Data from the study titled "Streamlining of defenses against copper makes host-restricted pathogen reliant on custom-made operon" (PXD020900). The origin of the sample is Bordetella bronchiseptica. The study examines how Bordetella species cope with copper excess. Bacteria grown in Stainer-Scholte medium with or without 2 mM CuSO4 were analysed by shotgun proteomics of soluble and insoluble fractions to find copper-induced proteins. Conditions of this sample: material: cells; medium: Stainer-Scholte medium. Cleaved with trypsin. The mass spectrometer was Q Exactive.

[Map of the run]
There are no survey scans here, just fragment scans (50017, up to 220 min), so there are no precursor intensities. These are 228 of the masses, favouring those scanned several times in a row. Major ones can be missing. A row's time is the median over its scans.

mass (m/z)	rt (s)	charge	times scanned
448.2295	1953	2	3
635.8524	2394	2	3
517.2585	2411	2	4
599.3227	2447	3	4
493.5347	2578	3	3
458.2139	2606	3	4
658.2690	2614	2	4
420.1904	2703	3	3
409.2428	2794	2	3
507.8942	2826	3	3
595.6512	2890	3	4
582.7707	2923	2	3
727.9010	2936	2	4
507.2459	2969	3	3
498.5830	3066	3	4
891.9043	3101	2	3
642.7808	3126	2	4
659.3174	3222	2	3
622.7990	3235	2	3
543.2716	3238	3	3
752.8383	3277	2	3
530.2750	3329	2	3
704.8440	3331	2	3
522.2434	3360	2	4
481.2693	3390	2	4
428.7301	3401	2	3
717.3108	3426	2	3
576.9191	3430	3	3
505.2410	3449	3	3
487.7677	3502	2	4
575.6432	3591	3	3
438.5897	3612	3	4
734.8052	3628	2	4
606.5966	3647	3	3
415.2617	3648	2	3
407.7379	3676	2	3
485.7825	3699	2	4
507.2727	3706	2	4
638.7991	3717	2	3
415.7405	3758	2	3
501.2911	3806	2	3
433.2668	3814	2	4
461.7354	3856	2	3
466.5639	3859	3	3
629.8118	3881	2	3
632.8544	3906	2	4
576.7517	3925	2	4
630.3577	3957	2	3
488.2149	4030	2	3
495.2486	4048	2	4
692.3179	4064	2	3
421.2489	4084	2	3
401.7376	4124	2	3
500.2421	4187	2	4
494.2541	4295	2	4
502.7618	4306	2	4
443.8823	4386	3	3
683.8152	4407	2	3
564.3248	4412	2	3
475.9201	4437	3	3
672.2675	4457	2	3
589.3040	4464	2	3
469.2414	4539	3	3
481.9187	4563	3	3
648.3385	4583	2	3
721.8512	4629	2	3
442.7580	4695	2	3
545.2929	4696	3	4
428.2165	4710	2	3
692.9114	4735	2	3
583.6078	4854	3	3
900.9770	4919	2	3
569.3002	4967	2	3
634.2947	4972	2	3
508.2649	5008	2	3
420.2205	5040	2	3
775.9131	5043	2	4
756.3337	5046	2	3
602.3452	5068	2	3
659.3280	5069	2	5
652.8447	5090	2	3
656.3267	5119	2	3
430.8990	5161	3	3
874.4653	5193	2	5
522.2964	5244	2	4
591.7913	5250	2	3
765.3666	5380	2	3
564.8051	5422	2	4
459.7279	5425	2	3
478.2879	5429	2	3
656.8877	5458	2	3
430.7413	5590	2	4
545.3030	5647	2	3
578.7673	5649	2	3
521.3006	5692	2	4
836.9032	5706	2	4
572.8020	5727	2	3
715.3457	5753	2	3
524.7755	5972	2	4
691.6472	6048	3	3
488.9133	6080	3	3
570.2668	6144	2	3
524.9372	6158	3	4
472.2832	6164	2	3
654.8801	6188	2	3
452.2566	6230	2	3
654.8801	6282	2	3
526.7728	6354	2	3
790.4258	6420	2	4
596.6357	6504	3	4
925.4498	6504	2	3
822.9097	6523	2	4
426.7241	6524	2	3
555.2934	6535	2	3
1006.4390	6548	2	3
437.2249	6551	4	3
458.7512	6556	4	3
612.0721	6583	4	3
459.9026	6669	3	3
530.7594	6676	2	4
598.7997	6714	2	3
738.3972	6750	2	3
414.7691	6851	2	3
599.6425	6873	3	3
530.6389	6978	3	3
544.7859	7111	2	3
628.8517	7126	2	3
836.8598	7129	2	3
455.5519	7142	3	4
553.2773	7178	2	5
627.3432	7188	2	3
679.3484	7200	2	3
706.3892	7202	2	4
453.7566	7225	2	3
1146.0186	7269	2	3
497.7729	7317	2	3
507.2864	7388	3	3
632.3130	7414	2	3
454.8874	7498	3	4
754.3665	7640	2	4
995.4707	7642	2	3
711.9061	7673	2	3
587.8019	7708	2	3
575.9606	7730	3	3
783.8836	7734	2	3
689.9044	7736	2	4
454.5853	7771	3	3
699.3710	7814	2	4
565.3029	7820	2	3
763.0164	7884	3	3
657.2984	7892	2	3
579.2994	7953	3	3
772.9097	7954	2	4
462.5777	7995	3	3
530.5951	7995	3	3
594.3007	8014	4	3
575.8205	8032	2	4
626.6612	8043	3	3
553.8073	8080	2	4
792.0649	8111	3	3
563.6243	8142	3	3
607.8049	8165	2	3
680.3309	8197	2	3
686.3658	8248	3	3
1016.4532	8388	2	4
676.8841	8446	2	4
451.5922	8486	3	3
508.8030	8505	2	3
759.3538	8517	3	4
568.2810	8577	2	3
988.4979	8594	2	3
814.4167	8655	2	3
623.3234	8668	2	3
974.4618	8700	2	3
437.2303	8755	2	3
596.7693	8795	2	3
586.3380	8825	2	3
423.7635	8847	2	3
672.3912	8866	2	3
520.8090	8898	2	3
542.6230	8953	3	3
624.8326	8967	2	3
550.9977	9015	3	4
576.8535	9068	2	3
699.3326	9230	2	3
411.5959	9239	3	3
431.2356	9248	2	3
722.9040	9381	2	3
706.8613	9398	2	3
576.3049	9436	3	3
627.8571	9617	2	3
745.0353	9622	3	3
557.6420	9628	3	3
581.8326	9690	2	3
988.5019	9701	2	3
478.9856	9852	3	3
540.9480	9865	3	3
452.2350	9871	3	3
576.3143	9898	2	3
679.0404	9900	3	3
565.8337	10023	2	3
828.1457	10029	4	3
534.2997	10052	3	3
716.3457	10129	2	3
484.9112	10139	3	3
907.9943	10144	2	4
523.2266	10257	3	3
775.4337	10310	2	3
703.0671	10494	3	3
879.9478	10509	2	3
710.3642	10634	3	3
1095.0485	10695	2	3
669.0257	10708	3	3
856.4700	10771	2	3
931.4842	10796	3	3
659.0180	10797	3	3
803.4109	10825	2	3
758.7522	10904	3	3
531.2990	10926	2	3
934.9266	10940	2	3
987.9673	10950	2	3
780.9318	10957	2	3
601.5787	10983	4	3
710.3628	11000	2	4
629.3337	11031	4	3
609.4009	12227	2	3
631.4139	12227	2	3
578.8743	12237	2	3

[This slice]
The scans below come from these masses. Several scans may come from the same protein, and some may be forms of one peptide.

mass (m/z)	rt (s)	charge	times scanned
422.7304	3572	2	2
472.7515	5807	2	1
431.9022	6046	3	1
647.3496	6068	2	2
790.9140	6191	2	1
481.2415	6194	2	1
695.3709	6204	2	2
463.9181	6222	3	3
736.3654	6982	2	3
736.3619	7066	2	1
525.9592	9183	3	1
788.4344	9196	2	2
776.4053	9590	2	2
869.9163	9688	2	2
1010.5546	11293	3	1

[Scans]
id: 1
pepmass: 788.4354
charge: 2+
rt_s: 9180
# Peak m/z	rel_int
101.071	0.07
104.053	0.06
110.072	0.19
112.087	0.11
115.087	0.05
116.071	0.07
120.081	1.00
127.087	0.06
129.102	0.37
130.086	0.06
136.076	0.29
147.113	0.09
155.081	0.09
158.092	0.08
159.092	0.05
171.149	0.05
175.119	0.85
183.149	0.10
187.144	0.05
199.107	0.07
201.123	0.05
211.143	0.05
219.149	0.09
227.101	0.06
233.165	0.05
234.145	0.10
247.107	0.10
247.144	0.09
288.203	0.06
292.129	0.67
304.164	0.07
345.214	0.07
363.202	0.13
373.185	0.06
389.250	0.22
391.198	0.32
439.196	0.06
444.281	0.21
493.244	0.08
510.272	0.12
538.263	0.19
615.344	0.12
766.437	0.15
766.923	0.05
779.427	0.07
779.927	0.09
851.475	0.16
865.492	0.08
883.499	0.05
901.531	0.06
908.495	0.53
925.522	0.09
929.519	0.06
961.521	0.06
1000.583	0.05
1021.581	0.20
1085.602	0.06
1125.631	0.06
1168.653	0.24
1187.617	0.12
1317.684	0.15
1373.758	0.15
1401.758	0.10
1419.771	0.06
Interpreted peaks:
- 175.119: y1 +R
- 288.203: y2 +I
- 389.250: y3 +T
- 615.344: y5 +PE
- 925.522: y8 +GPR
- 292.129: b3 +SGF
- 391.198: b4 +V
- 538.263: b5 +F
- 961.521: b9
- 1187.617: b11 +PE
- 1401.758: b13 +TI
- 158.092: y1-NH3
- 851.475: y7-NH3
- 908.495: y8-NH3
- 1021.581: y9-NH3
- 1168.653: y10-NH3
- 373.185: b4-H2O
- 363.202: a4
- 510.272: a5
- 1373.758: a13
- 779.427: precursor-H2O++
- 779.927: precursor-NH3++
- 127.087: internal GP-CO
- 155.081: internal GP
- 199.107: internal PE-CO
- 219.149: internal FV-CO
- 227.101: internal PE
- 247.144: internal FV
- 304.164: internal GFV
- 112.087: imm. R-NH3
- 120.081: imm. F
Putative IDs:
1. SGFVFIGPRPETIR (99%)
Protein: Biotin carboxylase (accC_2, A0ABR4RIE3)

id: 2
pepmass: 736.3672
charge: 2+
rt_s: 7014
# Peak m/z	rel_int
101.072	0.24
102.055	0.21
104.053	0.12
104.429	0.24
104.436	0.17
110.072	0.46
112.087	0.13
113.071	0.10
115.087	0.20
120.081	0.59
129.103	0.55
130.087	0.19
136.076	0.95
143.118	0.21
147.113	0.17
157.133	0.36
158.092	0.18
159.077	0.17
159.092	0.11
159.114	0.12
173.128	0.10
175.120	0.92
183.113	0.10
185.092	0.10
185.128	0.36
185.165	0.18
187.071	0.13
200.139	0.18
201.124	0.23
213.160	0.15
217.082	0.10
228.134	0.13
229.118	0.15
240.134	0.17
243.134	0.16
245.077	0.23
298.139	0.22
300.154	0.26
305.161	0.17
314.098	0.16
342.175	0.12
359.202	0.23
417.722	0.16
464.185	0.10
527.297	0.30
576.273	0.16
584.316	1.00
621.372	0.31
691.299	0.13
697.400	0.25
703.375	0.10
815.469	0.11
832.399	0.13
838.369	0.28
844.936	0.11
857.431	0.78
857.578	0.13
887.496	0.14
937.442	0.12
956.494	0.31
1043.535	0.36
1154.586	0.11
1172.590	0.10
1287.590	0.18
Interpreted peaks:
- 175.120: y1 +R
- 359.202: y3 +PS
- 527.297: y5 +PA
- 584.316: y6 +G
- 697.400: y7 +I
- 857.431: y8 +C(+57.02)
- 956.494: y9 +V
- 1043.535: y10 +S
- 1172.590: y11 +E
- 1287.590: y12 +D
- 185.128: b2 +LA
- 300.154: b3 +D
- 158.092: y1-NH3
- 342.175: y3-NH3
- 157.133: a2
- 102.055: imm. E
- 112.087: imm. R-NH3
Putative IDs:
1. LADESVC(+57.02)IGPAPSR (99%)
Protein: Biotin carboxylase (accC_2, A0ABR4RIE3)

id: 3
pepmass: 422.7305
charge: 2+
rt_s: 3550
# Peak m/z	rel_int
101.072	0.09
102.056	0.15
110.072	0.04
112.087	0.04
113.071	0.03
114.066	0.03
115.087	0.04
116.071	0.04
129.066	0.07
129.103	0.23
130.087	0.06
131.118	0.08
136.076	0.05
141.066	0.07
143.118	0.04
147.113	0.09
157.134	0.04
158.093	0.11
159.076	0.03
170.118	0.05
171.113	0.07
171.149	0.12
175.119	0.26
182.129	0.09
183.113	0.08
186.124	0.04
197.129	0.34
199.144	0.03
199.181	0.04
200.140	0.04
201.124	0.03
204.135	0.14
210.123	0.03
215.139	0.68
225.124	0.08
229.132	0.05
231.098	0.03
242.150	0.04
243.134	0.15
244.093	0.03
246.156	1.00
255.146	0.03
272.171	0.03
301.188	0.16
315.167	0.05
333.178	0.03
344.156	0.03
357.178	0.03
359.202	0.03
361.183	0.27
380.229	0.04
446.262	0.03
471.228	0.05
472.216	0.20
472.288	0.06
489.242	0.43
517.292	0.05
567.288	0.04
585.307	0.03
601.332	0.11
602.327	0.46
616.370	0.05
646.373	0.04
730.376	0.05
Interpreted peaks:
- 175.119: y1 +R
- 246.156: y2 +A
- 361.183: y3 +D
- 489.242: y4 +Q
- 602.327: y5 +L
- 243.134: b2 +EL
- 158.093: y1-NH3
- 229.132: y2-NH3
- 344.156: y3-NH3
- 471.228: y4-H2O
- 472.216: y4-NH3
- 225.124: b2-H2O
- 102.056: a1
- 215.139: a2
- 242.150: internal LQ
- 244.093: internal QD
- 357.178: internal LQD
- 101.072: imm. Q
- 112.087: imm. R-NH3
Putative IDs:
1. ELLQDAR (99%)
Protein: Biotin carboxylase (accC_2, A0ABR4RIE3)

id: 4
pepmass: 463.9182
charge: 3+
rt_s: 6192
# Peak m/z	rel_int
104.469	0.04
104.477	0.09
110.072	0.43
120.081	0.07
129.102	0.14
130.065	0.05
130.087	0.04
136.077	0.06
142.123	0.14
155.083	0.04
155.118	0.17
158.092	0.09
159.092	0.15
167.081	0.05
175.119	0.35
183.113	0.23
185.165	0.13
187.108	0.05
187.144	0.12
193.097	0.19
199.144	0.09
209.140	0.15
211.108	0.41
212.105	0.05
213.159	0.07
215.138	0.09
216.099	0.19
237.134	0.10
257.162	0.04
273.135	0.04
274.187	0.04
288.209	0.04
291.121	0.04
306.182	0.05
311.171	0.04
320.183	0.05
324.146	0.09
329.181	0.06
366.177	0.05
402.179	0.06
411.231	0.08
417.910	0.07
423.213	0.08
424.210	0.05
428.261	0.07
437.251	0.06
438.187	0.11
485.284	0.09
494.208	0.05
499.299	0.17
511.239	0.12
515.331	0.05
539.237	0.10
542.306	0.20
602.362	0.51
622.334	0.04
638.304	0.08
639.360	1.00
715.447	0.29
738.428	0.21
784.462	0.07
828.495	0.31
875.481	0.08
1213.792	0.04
Interpreted peaks:
- 175.119: y1 +R
- 274.187: y2 +V
- 428.261: y4 +PG
- 485.284: y5 +G
- 542.306: y6 +G
- 639.360: y7 +P
- 320.183: y7++
- 738.428: y8 +V
- 875.481: y9 +H
- 215.138: b2 +IT
- 329.181: b3 +N
- 158.092: y1-NH3
- 257.162: y2-NH3
- 411.231: y4-NH3
- 622.334: y7-NH3
- 311.171: b3-H2O
- 187.144: a2
- 212.105: internal PGG
- 366.177: internal PGGPG
- 402.179: internal TNW
- 423.213: internal WHV
- 438.187: internal NWH
- 539.237: internal TNWH
- 110.072: imm. H
- 159.092: imm. W
Putative IDs:
1. ITNWHVPGGPGVR (99%)
Protein: Biotin carboxylase (accC_2, A0ABR4RIE3)

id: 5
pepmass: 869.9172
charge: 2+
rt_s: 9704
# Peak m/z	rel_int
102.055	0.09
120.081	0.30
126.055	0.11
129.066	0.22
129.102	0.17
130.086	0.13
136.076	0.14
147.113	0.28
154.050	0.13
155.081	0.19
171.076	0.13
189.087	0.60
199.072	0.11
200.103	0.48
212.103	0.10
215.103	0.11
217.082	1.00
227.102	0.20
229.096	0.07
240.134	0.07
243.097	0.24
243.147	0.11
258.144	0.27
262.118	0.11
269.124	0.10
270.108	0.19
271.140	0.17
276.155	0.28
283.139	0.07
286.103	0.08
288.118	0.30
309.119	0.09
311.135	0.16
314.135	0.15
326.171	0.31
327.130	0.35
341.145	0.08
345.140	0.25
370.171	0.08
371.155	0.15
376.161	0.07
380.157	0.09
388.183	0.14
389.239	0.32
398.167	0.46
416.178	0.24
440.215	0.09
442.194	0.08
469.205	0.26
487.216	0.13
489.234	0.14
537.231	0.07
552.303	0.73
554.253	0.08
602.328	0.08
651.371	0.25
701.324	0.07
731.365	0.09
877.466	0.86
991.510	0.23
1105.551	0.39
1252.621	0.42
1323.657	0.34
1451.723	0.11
Interpreted peaks:
- 147.113: y1 +K
- 276.155: y2 +E
- 389.239: y3 +L
- 552.303: y4 +Y
- 651.371: y5 +V
- 877.466: y7 +PE
- 991.510: y8 +N
- 1105.551: y9 +N
- 1252.621: y10 +F
- 1323.657: y11 +A
- 1451.723: y13 +GA
- 217.082: b2 +SE
- 288.118: b3 +A
- 345.140: b4 +G
- 416.178: b5 +A
- 487.216: b6 +A
- 129.102: y1-H2O
- 130.086: y1-NH3
- 258.144: y2-H2O
- 199.072: b2-H2O
- 270.108: b3-H2O
- 327.130: b4-H2O
- 398.167: b5-H2O
- 469.205: b6-H2O
- 189.087: a2
- 388.183: a5
- 129.066: internal AG
- 200.103: internal AGA
- 212.103: internal NP
- 227.102: internal PE
- 262.118: internal FN
- 271.140: internal AGAA
- 326.171: internal PEV
- 341.145: internal NPE
- 376.161: internal FNN
- 440.215: internal NPEV
- 489.234: internal PEVY
- 731.365: internal PEVYLE
- 102.055: imm. E
- 120.081: imm. F
- 136.076: imm. Y
Putative IDs:
1. SEAGAAFNNPEVYLEK (99%)
Protein: Biotin carboxylase (accC_2, A0ABR4RIE3)

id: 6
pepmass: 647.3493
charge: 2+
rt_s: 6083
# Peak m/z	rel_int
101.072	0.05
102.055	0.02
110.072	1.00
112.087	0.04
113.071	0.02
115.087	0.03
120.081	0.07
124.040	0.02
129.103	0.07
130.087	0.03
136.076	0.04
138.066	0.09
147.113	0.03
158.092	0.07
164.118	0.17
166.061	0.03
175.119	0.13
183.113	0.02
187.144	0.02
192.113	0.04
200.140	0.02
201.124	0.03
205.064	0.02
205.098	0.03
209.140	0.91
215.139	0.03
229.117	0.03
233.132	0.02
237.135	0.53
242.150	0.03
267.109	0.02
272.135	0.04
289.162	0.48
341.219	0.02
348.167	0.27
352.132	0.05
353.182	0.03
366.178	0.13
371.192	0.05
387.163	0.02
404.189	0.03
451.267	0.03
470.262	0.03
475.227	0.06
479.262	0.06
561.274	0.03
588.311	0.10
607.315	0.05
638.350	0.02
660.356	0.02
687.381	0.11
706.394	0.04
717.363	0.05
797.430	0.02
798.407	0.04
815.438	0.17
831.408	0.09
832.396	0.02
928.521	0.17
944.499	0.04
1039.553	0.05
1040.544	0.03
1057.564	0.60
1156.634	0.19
Interpreted peaks:
- 175.119: y1 +R
- 289.162: y3 +GG
- 404.189: y4 +D
- 475.227: y5 +A
- 588.311: y6 +L
- 687.381: y7 +V
- 815.438: y8 +Q
- 928.521: y9 +I
- 1057.564: y10 +E
- 1156.634: y11 +V
- 237.135: b2 +HV
- 366.178: b3 +E
- 479.262: b4 +I
- 607.315: b5 +Q
- 706.394: b6 +V
- 158.092: y1-NH3
- 272.135: y3-NH3
- 387.163: y4-NH3
- 797.430: y8-H2O
- 798.407: y8-NH3
- 1039.553: y10-H2O
- 1040.544: y10-NH3
- 348.167: b3-H2O
- 209.140: a2
- 451.267: a4
- 638.350: precursor-H2O++
- 201.124: internal VE-CO
- 229.117: internal VE
- 242.150: internal IQ
- 341.219: internal IQV
- 353.182: internal EIQ-H2O
- 371.192: internal EIQ
- 470.262: internal VEIQ
- 101.072: imm. Q
- 102.055: imm. E
- 110.072: imm. H
- 112.087: imm. R-NH3
Putative IDs:
1. HVEIQVLADGGR (99%)
Protein: Biotin carboxylase (accC_2, A0ABR4RIE3)

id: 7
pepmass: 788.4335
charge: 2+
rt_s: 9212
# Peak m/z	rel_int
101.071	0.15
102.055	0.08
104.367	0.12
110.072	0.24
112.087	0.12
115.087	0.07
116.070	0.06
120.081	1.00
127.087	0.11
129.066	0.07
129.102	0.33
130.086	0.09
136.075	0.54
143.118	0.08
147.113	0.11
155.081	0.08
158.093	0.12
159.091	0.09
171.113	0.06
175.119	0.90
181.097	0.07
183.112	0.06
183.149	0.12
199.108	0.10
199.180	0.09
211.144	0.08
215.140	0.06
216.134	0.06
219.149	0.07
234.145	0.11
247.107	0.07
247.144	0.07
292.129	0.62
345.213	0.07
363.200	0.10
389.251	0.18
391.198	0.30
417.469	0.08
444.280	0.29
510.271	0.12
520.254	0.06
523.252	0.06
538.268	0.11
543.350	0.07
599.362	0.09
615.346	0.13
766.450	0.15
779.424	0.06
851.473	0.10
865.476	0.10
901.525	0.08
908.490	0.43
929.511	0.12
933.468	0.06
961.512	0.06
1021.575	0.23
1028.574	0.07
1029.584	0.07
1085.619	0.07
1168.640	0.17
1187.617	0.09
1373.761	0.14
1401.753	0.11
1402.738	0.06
The same precursor as scan 1. Recurring here: scan 1's b3, b4, b5, b11, b13, y1, y3 and y5.
Interpreted peaks:
- 175.119: y1 +R
- 389.251: y3 +TI
- 615.346: y5 +PE
- 292.129: b3 +SGF
- 391.198: b4 +V
- 538.268: b5 +F
- 1187.617: b11
- 1401.753: b13 +TI
- 158.093: y1-NH3
- 851.473: y7-NH3
- 908.490: y8-NH3
- 1021.575: y9-NH3
- 1168.640: y10-NH3
- 520.254: b5-H2O
- 363.200: a4
- 510.271: a5
- 1373.761: a13
- 779.424: precursor-H2O++
- 127.087: internal GP-CO
- 143.118: internal IG-CO
- 155.081: internal GP
- 171.113: internal IG
- 215.140: internal TI
- 219.149: internal FV-CO
- 247.144: internal FV
- 102.055: imm. E
- 112.087: imm. R-NH3
- 120.081: imm. F
Putative IDs:
1. SGFVFIGPRPETIR (90%)
Protein: Biotin carboxylase (accC_2, A0ABR4RIE3)

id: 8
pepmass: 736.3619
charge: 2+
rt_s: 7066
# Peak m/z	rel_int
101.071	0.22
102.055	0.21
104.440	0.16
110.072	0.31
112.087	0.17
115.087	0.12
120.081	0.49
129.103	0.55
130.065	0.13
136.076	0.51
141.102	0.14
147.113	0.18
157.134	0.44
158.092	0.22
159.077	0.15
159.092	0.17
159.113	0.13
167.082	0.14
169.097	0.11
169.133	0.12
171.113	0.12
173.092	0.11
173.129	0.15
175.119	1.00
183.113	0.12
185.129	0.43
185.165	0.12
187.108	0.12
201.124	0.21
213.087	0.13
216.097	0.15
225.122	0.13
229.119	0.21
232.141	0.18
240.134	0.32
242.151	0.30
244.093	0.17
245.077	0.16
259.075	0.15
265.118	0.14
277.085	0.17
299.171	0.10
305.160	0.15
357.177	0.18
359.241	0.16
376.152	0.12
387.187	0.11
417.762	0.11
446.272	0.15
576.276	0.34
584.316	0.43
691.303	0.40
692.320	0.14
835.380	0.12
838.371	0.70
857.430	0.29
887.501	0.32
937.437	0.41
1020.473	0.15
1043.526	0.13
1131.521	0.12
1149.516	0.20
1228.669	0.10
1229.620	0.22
The same precursor as scan 2. Recurring here: scan 2's b2, y1, y6, y8 and y10.
Interpreted peaks:
- 175.119: y1 +R
- 584.316: y6
- 857.430: y8 +C(+57.02)I
- 1043.526: y10 +SV
- 185.129: b2 +LA
- 158.092: y1-NH3
- 157.134: a2
- 102.055: imm. E
- 112.087: imm. R-NH3
Putative IDs:
1. LADESVC(+57.02)IGPAPSR (90%)
Protein: Biotin carboxylase (accC_2, A0ABR4RIE3)
Probable second peptide in the scan: ASVEM(+15.99)VFDNTEGR/2 at m/z 735.83, with b2 159.077, y2 232.141, b4 387.187, y5 576.276, y6 691.303, y7 838.371, y8 937.437

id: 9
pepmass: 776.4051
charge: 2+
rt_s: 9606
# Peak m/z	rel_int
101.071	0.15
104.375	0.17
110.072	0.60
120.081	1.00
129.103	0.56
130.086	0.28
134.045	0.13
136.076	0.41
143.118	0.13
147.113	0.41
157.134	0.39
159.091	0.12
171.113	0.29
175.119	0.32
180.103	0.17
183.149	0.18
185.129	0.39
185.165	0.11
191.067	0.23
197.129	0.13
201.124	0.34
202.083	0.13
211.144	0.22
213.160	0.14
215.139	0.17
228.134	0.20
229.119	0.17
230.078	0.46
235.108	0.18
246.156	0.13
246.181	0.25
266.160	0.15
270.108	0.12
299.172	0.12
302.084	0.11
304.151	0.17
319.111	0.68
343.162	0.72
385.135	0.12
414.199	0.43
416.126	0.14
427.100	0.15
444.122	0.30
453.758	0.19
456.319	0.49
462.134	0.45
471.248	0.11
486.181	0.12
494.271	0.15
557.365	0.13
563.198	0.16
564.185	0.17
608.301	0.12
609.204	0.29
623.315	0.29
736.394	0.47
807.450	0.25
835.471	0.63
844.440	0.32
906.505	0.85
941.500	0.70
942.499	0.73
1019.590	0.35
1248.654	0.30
Interpreted peaks: none made
Putative IDs: no peptide assigned

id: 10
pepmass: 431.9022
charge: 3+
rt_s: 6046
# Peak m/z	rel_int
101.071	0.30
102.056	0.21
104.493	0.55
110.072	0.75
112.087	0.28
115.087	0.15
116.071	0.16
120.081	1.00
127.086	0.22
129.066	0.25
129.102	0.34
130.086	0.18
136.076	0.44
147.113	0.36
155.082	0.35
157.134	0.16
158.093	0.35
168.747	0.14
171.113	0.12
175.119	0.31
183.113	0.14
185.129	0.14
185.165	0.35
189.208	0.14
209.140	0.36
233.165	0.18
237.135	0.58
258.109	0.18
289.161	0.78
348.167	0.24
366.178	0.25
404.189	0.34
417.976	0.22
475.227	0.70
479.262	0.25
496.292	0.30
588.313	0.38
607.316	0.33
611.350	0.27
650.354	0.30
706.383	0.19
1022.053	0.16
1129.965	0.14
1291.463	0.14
Same neutral mass as scan 6, at another charge. Shared peaks include scan 6's b4, b5, b6, y1, y3, y4, y5 and y6.
Interpreted peaks:
- 175.119: y1 +R
- 289.161: y3 +GG
- 404.189: y4 +D
- 475.227: y5 +A
- 588.313: y6 +L
- 237.135: b2 +HV
- 366.178: b3 +E
- 479.262: b4 +I
- 607.316: b5 +Q
- 706.383: b6 +V
- 158.093: y1-NH3
- 348.167: b3-H2O
- 209.140: a2
- 157.134: internal LA-CO
- 185.129: internal LA
- 101.071: imm. Q
- 102.056: imm. E
- 110.072: imm. H
- 112.087: imm. R-NH3
Putative IDs:
1. HVEIQVLADGGR (99%)
Protein: Biotin carboxylase (accC_2, A0ABR4RIE3)

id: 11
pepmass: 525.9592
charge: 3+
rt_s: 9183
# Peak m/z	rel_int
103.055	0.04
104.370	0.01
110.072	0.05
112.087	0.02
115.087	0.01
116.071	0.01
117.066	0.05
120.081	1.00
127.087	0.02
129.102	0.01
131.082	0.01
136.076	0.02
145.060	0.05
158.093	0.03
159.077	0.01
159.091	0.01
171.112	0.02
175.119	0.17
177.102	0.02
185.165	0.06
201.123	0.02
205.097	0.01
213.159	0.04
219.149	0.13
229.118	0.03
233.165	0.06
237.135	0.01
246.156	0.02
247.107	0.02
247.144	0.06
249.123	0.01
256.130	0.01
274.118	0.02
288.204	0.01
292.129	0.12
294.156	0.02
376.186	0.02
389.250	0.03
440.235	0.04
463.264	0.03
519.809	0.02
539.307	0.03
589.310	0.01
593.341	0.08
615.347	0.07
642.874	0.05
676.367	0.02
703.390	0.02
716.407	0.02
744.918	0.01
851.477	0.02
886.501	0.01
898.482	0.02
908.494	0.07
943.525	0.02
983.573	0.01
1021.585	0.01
The same neutral mass as scan 1, at another charge and at about the same time. Shared peaks include scan 1's b3, y1, y2, y3 and y5.
Interpreted peaks:
- 175.119: y1 +R
- 288.204: y2 +I
- 389.250: y3 +T
- 615.347: y5 +PE
- 463.264: y8++ +GPR
- 519.809: y9++ +I
- 593.341: y10++ +F
- 642.874: y11++ +V
- 716.407: y12++ +F
- 744.918: y13++ +G
- 145.060: b2 +SG
- 292.129: b3 +F
- 158.093: y1-NH3
- 851.477: y7-NH3
- 908.494: y8-NH3
- 1021.585: y9-NH3
- 274.118: b3-H2O
- 117.066: a2
- 171.112: internal IG
- 177.102: internal GF-CO
- 205.097: internal GF
- 219.149: internal FV-CO
- 247.144: internal FV
- 112.087: imm. R-NH3
- 120.081: imm. F
Putative IDs:
1. SGFVFIGPRPETIR (99%)
Protein: Biotin carboxylase (accC_2, A0ABR4RIE3)

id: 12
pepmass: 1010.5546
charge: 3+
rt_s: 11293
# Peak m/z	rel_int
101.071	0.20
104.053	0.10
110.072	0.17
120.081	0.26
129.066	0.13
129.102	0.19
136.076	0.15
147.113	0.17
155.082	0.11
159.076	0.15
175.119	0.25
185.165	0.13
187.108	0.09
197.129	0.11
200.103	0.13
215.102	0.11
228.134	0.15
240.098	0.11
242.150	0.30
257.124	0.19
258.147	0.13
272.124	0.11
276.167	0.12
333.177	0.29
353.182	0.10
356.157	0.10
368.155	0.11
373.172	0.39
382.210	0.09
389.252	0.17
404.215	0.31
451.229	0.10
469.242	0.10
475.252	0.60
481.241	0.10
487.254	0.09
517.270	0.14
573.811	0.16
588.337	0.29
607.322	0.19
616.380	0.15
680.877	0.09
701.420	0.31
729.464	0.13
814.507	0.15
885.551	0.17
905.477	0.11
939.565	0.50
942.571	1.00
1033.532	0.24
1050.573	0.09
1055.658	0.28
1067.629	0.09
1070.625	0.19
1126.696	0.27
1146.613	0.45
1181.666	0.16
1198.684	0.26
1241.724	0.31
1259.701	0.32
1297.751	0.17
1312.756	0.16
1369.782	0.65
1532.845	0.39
Interpreted peaks:
- 147.113: y1 +K
- 333.177: y3 +GE
- 404.215: y4 +A
- 475.252: y5 +A
- 588.337: y6 +I
- 701.420: y7 +L
- 814.507: y8 +I
- 942.571: y9 +Q
- 1070.625: y10 +Q
- 1198.684: y11 +Q
- 1297.751: y12 +V
- 242.150: b2 +IQ
- 607.322: b5 +VEH
- 1033.532: b9
- 517.270: b9++
- 1146.613: b10 +L
- 573.811: b10++
- 1259.701: b11 +I
- 680.877: b12++ +T
- 129.102: y1-H2O
- 258.147: y2-H2O
- 129.066: internal AG
- 159.076: internal TG
- 187.108: internal VD-CO
- 197.129: internal PV
- 200.103: internal AAG
- 215.102: internal VD
- 228.134: internal QV
- 257.124: internal QQ
- 272.124: internal GVD
- 373.172: internal TGVD
- 101.071: imm. Q
- 110.072: imm. H
Putative IDs:
1. IQVEHPVTELITGVDVVQQQILIAAGEK selected as M+2 (90%)
Protein: Biotin carboxylase (accC_2, A0ABR4RIE3)

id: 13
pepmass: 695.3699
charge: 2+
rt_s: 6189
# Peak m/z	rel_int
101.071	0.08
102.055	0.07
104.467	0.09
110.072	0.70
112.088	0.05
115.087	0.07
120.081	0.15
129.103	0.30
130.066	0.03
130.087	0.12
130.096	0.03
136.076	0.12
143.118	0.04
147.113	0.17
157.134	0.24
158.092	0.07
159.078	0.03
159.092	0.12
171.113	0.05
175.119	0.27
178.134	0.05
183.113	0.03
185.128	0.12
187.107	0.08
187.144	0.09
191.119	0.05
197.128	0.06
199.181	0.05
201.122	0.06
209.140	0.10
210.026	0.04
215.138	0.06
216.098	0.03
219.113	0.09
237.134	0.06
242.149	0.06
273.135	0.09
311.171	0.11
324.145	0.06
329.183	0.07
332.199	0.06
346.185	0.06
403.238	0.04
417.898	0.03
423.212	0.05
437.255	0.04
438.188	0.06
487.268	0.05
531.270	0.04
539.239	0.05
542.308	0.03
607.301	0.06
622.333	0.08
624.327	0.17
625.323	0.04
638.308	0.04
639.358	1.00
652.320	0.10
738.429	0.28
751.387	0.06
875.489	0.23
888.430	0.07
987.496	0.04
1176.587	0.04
Same neutral mass as scan 4, at another charge and at about the same time. Shared peaks include scan 4's b2, b3, y1, y6, y7, y8 and y9.
Interpreted peaks:
- 175.119: y1 +R
- 542.308: y6
- 639.358: y7 +P
- 738.429: y8 +V
- 875.489: y9 +H
- 215.138: b2 +IT
- 329.183: b3 +N
- 652.320: b5 +WH
- 751.387: b6 +V
- 158.092: y1-NH3
- 622.333: y7-NH3
- 197.128: b2-H2O
- 311.171: b3-H2O
- 888.430: b8-NH3
- 187.144: a2
- 624.327: a5
- 209.140: internal HV-CO
- 216.098: internal TN
- 237.134: internal HV
- 324.145: internal WH
- 423.212: internal WHV
- 438.188: internal NWH
- 539.239: internal TNWH
- 110.072: imm. H
- 112.088: imm. R-NH3
- 159.092: imm. W
Putative IDs:
1. ITNWHVPGGPGVR (99%)
Protein: Biotin carboxylase (accC_2, A0ABR4RIE3)

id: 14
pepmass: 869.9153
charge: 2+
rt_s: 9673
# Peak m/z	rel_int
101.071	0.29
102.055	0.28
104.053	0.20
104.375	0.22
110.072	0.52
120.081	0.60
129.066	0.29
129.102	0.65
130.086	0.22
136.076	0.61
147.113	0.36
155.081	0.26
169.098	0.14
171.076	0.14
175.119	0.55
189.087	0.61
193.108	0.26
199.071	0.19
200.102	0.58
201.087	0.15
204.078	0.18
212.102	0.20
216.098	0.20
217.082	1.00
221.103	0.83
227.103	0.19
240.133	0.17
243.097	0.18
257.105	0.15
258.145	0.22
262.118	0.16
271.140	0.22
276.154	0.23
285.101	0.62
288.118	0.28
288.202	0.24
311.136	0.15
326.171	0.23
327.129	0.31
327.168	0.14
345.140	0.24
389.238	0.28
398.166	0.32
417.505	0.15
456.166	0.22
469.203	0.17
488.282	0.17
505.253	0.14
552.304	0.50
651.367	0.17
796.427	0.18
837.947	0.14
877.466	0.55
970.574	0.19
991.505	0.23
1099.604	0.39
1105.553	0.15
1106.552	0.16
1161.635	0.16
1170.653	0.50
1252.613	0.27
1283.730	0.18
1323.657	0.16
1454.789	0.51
The same precursor as scan 5. Shared peaks include that scan's y3, y4, y5, y7, y8, y9, y10 and y11.
Interpreted peaks:
- 147.113: y1 +K
- 276.154: y2 +E
- 389.238: y3 +L
- 552.304: y4 +Y
- 651.367: y5 +V
- 877.466: y7 +PE
- 991.505: y8 +N
- 1105.553: y9 +N
- 1252.613: y10 +F
- 1323.657: y11 +A
- 217.082: b2 +SE
- 288.118: b3 +A
- 345.140: b4 +G
- 129.102: y1-H2O
- 130.086: y1-NH3
- 258.145: y2-H2O
- 199.071: b2-H2O
- 327.129: b4-H2O
- 398.166: b5-H2O
- 469.203: b6-H2O
- 189.087: a2
- 101.071: internal AG-CO
- 129.066: internal AG
- 200.102: internal AGA
- 201.087: internal EA
- 212.102: internal NP
- 227.103: internal PE
- 262.118: internal FN
- 271.140: internal AGAA
- 326.171: internal PEV
- 102.055: imm. E
- 120.081: imm. F
- 136.076: imm. Y
- 1106.552: y9 isotope
Putative IDs:
1. SEAGAAFNNPEVYLEK (99%)
Protein: Biotin carboxylase (accC_2, A0ABR4RIE3)
Probable second peptide in the scan: M(+15.99)HGNLAENAALLAELR/2 at m/z 869.95, with y1 175.119, b2 285.101, y2 288.202, b4 456.166, y4 488.282, y10 1099.604, y11 1170.653, y12 1283.730, y14 1454.789

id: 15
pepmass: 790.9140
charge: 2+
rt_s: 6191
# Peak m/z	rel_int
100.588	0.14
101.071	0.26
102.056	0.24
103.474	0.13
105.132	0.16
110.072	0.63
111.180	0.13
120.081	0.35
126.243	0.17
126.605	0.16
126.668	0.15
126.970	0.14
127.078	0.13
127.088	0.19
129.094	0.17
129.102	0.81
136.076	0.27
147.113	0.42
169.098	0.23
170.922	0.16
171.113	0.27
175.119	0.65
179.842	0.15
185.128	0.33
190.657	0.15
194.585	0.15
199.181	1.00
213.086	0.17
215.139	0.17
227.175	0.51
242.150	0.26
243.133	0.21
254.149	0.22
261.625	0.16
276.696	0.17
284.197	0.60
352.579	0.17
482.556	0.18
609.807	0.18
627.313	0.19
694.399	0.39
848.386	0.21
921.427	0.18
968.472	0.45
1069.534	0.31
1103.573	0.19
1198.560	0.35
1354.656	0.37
Interpreted peaks:
- 175.119: y1 +R
- 694.399: y6
- 968.472: y9 +GGC(+57.02)
- 1198.560: y11 +ET
- 1354.656: y13 +GV
- 227.175: b2 +IL
- 284.197: b3 +G
- 199.181: a2
- 102.056: imm. E
- 110.072: imm. H
Putative IDs:
1. ILGVETGGC(+57.02)PHTAIR (99%)
Protein: Urease accessory protein UreG (ureG, P0A4R7)

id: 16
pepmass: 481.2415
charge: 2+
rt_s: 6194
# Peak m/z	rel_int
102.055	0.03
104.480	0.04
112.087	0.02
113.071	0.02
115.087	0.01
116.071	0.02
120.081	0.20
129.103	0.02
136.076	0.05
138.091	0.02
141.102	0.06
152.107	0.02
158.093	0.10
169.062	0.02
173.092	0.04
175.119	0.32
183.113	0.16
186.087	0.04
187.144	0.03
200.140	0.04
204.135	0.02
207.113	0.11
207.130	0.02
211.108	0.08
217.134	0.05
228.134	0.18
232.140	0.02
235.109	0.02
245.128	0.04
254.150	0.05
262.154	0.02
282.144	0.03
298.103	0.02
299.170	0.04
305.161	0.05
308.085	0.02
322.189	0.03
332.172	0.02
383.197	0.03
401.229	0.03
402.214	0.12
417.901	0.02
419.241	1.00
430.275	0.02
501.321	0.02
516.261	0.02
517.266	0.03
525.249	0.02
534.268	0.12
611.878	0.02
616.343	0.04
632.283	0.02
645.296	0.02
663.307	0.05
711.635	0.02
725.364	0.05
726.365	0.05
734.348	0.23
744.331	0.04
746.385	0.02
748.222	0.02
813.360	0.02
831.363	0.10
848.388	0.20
Interpreted peaks:
- 175.119: y1 +R
- 322.189: y2 +F
- 419.241: y3 +P
- 534.268: y4 +D
- 663.307: y5 +E
- 734.348: y6 +A
- 848.388: y7 +N
- 228.134: b2 +IN
- 299.170: b3 +A
- 158.093: y1-NH3
- 305.161: y2-NH3
- 401.229: y3-H2O
- 402.214: y3-NH3
- 516.261: y4-H2O
- 645.296: y5-H2O
- 831.363: y7-NH3
- 211.108: b2-NH3
- 282.144: b3-NH3
- 200.140: a2
- 186.087: internal NA
- 217.134: internal PF-CO
- 245.128: internal PF
- 102.055: imm. E
- 112.087: imm. R-NH3
- 120.081: imm. F
Putative IDs:
1. INAEDPFR (99%)
Protein: Biotin carboxylase (accC_2, A0ABR4RIE3)

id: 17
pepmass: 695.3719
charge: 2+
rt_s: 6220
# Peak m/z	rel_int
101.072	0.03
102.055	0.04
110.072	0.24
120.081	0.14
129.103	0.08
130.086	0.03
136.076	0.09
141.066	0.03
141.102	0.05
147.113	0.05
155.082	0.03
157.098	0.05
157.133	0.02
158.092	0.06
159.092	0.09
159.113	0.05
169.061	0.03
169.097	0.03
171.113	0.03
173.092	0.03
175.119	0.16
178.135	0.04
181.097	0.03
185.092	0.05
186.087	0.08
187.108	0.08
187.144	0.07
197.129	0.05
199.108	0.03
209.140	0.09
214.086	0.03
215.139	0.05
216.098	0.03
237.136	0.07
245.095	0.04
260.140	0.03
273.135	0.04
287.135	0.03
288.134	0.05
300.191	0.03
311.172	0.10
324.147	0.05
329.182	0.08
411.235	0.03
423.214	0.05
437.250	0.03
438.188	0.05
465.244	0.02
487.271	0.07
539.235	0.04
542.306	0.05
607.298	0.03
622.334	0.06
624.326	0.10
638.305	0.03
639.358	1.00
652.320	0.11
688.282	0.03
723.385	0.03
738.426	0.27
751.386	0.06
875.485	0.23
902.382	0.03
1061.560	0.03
Same neutral mass as scan 4, in a different charge state and at about the same time. Shared peaks include scan 4's b2, b3, y1, y6, y7, y8 and y9.
Interpreted peaks:
- 175.119: y1 +R
- 542.306: y6
- 639.358: y7 +P
- 738.426: y8 +V
- 875.485: y9 +H
- 1061.560: y10 +W
- 215.139: b2 +IT
- 329.182: b3 +N
- 652.320: b5 +WH
- 751.386: b6 +V
- 158.092: y1-NH3
- 411.235: y4-NH3
- 622.334: y7-NH3
- 197.129: b2-H2O
- 311.172: b3-H2O
- 187.144: a2
- 624.326: a5
- 129.103: internal GV-CO
- 155.082: internal PG
- 157.098: internal GV
- 209.140: internal HV-CO
- 216.098: internal TN
- 237.136: internal HV
- 324.147: internal WH
- 423.214: internal WHV
- 438.188: internal NWH
- 465.244: internal PGGPGV
- 539.235: internal TNWH
- 110.072: imm. H
- 159.092: imm. W
Putative IDs:
1. ITNWHVPGGPGVR (99%)
Protein: Biotin carboxylase (accC_2, A0ABR4RIE3)

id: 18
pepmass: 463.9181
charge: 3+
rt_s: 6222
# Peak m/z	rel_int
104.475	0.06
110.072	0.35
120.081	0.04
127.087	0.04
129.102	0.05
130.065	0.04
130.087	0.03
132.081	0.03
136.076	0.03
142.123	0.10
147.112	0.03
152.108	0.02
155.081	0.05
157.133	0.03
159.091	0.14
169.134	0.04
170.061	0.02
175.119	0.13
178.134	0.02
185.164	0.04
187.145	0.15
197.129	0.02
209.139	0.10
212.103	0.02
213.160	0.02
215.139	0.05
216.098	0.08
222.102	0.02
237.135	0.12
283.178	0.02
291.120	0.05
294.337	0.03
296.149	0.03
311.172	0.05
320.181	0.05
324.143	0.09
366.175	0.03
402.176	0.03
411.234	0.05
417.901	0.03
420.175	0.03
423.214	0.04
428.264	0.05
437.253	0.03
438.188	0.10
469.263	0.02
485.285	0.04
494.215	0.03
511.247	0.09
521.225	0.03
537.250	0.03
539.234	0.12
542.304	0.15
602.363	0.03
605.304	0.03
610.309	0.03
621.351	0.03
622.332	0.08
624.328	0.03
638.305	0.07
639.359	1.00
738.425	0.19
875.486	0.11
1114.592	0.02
Same precursor as scan 4. The peaks in common include that scan's y1, y4, y5, y6, y7, y7++, y8 and y9.
Interpreted peaks:
- 175.119: y1 +R
- 428.264: y4 +PGV
- 485.285: y5 +G
- 542.304: y6 +G
- 639.359: y7 +P
- 320.181: y7++
- 738.425: y8 +V
- 875.486: y9 +H
- 215.139: b2 +IT
- 411.234: y4-NH3
- 622.332: y7-NH3
- 197.129: b2-H2O
- 311.172: b3-H2O
- 187.145: a2
- 127.087: internal PG-CO
- 155.081: internal PG
- 209.139: internal HV-CO
- 212.103: internal PGG
- 216.098: internal TN
- 237.135: internal HV
- 296.149: internal WH-CO
- 324.143: internal WH
- 366.175: internal PGGPG
- 402.176: internal TNW
- 423.214: internal WHV
- 438.188: internal NWH
- 539.234: internal TNWH
- 110.072: imm. H
- 159.091: imm. W
Putative IDs:
1. ITNWHVPGGPGVR (99%)
Protein: Biotin carboxylase (accC_2, A0ABR4RIE3)

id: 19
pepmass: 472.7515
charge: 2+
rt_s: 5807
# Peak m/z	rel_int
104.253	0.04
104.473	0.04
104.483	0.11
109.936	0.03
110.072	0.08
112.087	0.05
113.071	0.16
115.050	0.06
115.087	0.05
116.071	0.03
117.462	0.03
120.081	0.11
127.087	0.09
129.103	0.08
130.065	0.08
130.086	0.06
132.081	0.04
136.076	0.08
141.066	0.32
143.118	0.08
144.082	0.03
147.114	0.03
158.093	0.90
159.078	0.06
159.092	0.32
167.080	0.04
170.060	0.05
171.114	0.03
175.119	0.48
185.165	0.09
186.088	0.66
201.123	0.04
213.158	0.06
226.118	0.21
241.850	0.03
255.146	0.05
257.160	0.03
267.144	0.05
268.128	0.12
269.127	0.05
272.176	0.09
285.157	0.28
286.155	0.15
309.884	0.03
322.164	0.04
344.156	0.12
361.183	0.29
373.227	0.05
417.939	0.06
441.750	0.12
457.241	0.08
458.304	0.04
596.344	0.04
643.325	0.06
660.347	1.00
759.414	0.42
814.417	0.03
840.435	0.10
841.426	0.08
Interpreted peaks:
- 175.119: y1 +R
- 361.183: y3 +GE
- 660.347: y5 +WL
- 759.414: y6 +V
- 186.088: b2 +NA
- 285.157: b3 +V
- 344.156: y3-NH3
- 457.241: y4-NH3
- 643.325: y5-NH3
- 322.164: y5-NH3++
- 267.144: b3-H2O
- 268.128: b3-NH3
- 158.093: a2
- 257.160: a3
- 143.118: internal AV-CO
- 171.114: internal AV
- 286.155: internal VW
- 112.087: imm. R-NH3
- 159.092: imm. W
Putative IDs:
1. NAVWLGER (98%)
Protein: Biotin carboxylase (accC_2, A0ABR4RIE3)

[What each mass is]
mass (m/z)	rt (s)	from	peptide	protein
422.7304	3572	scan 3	ELLQDAR	Biotin carboxylase (A0ABR4RIE3)
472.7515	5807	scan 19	NAVWLGER	Biotin carboxylase (A0ABR4RIE3)
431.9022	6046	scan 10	HVEIQVLADGGR	Biotin carboxylase (A0ABR4RIE3)
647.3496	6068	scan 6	HVEIQVLADGGR	Biotin carboxylase (A0ABR4RIE3)
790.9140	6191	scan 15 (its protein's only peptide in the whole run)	ILGVETGGC(+57.02)PHTAIR	ureG (rests on one peptide)
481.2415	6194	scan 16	INAEDPFR	Biotin carboxylase (A0ABR4RIE3)
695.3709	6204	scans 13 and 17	ITNWHVPGGPGVR	Biotin carboxylase (A0ABR4RIE3)
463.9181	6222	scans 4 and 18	ITNWHVPGGPGVR	Biotin carboxylase (A0ABR4RIE3)
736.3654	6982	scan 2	LADESVC(+57.02)IGPAPSR	Biotin carboxylase (A0ABR4RIE3)
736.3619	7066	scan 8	LADESVC(+57.02)IGPAPSR	Biotin carboxylase (A0ABR4RIE3)
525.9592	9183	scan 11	SGFVFIGPRPETIR	Biotin carboxylase (A0ABR4RIE3)
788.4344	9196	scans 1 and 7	SGFVFIGPRPETIR	Biotin carboxylase (A0ABR4RIE3)
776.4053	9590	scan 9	unknown	-
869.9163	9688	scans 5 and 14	SEAGAAFNNPEVYLEK	Biotin carboxylase (A0ABR4RIE3)
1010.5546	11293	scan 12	IQVEHPVTELITGVDVVQQQILIAAGEK selected as M+2	Biotin carboxylase (A0ABR4RIE3)

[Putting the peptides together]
- Scans 1, 2, 3, 4, 5, 6, 7, 8, 10, 11, 12, 13, 14, 16, 17, 18 and 19: 9 peptides of Biotin carboxylase (accC_2, A0ABR4RIE3). These scans cover residues 44-57, 98-111, 187-202, 209-228, 293-320, 339-346, 354-366 and 423-429 of its 448 residues.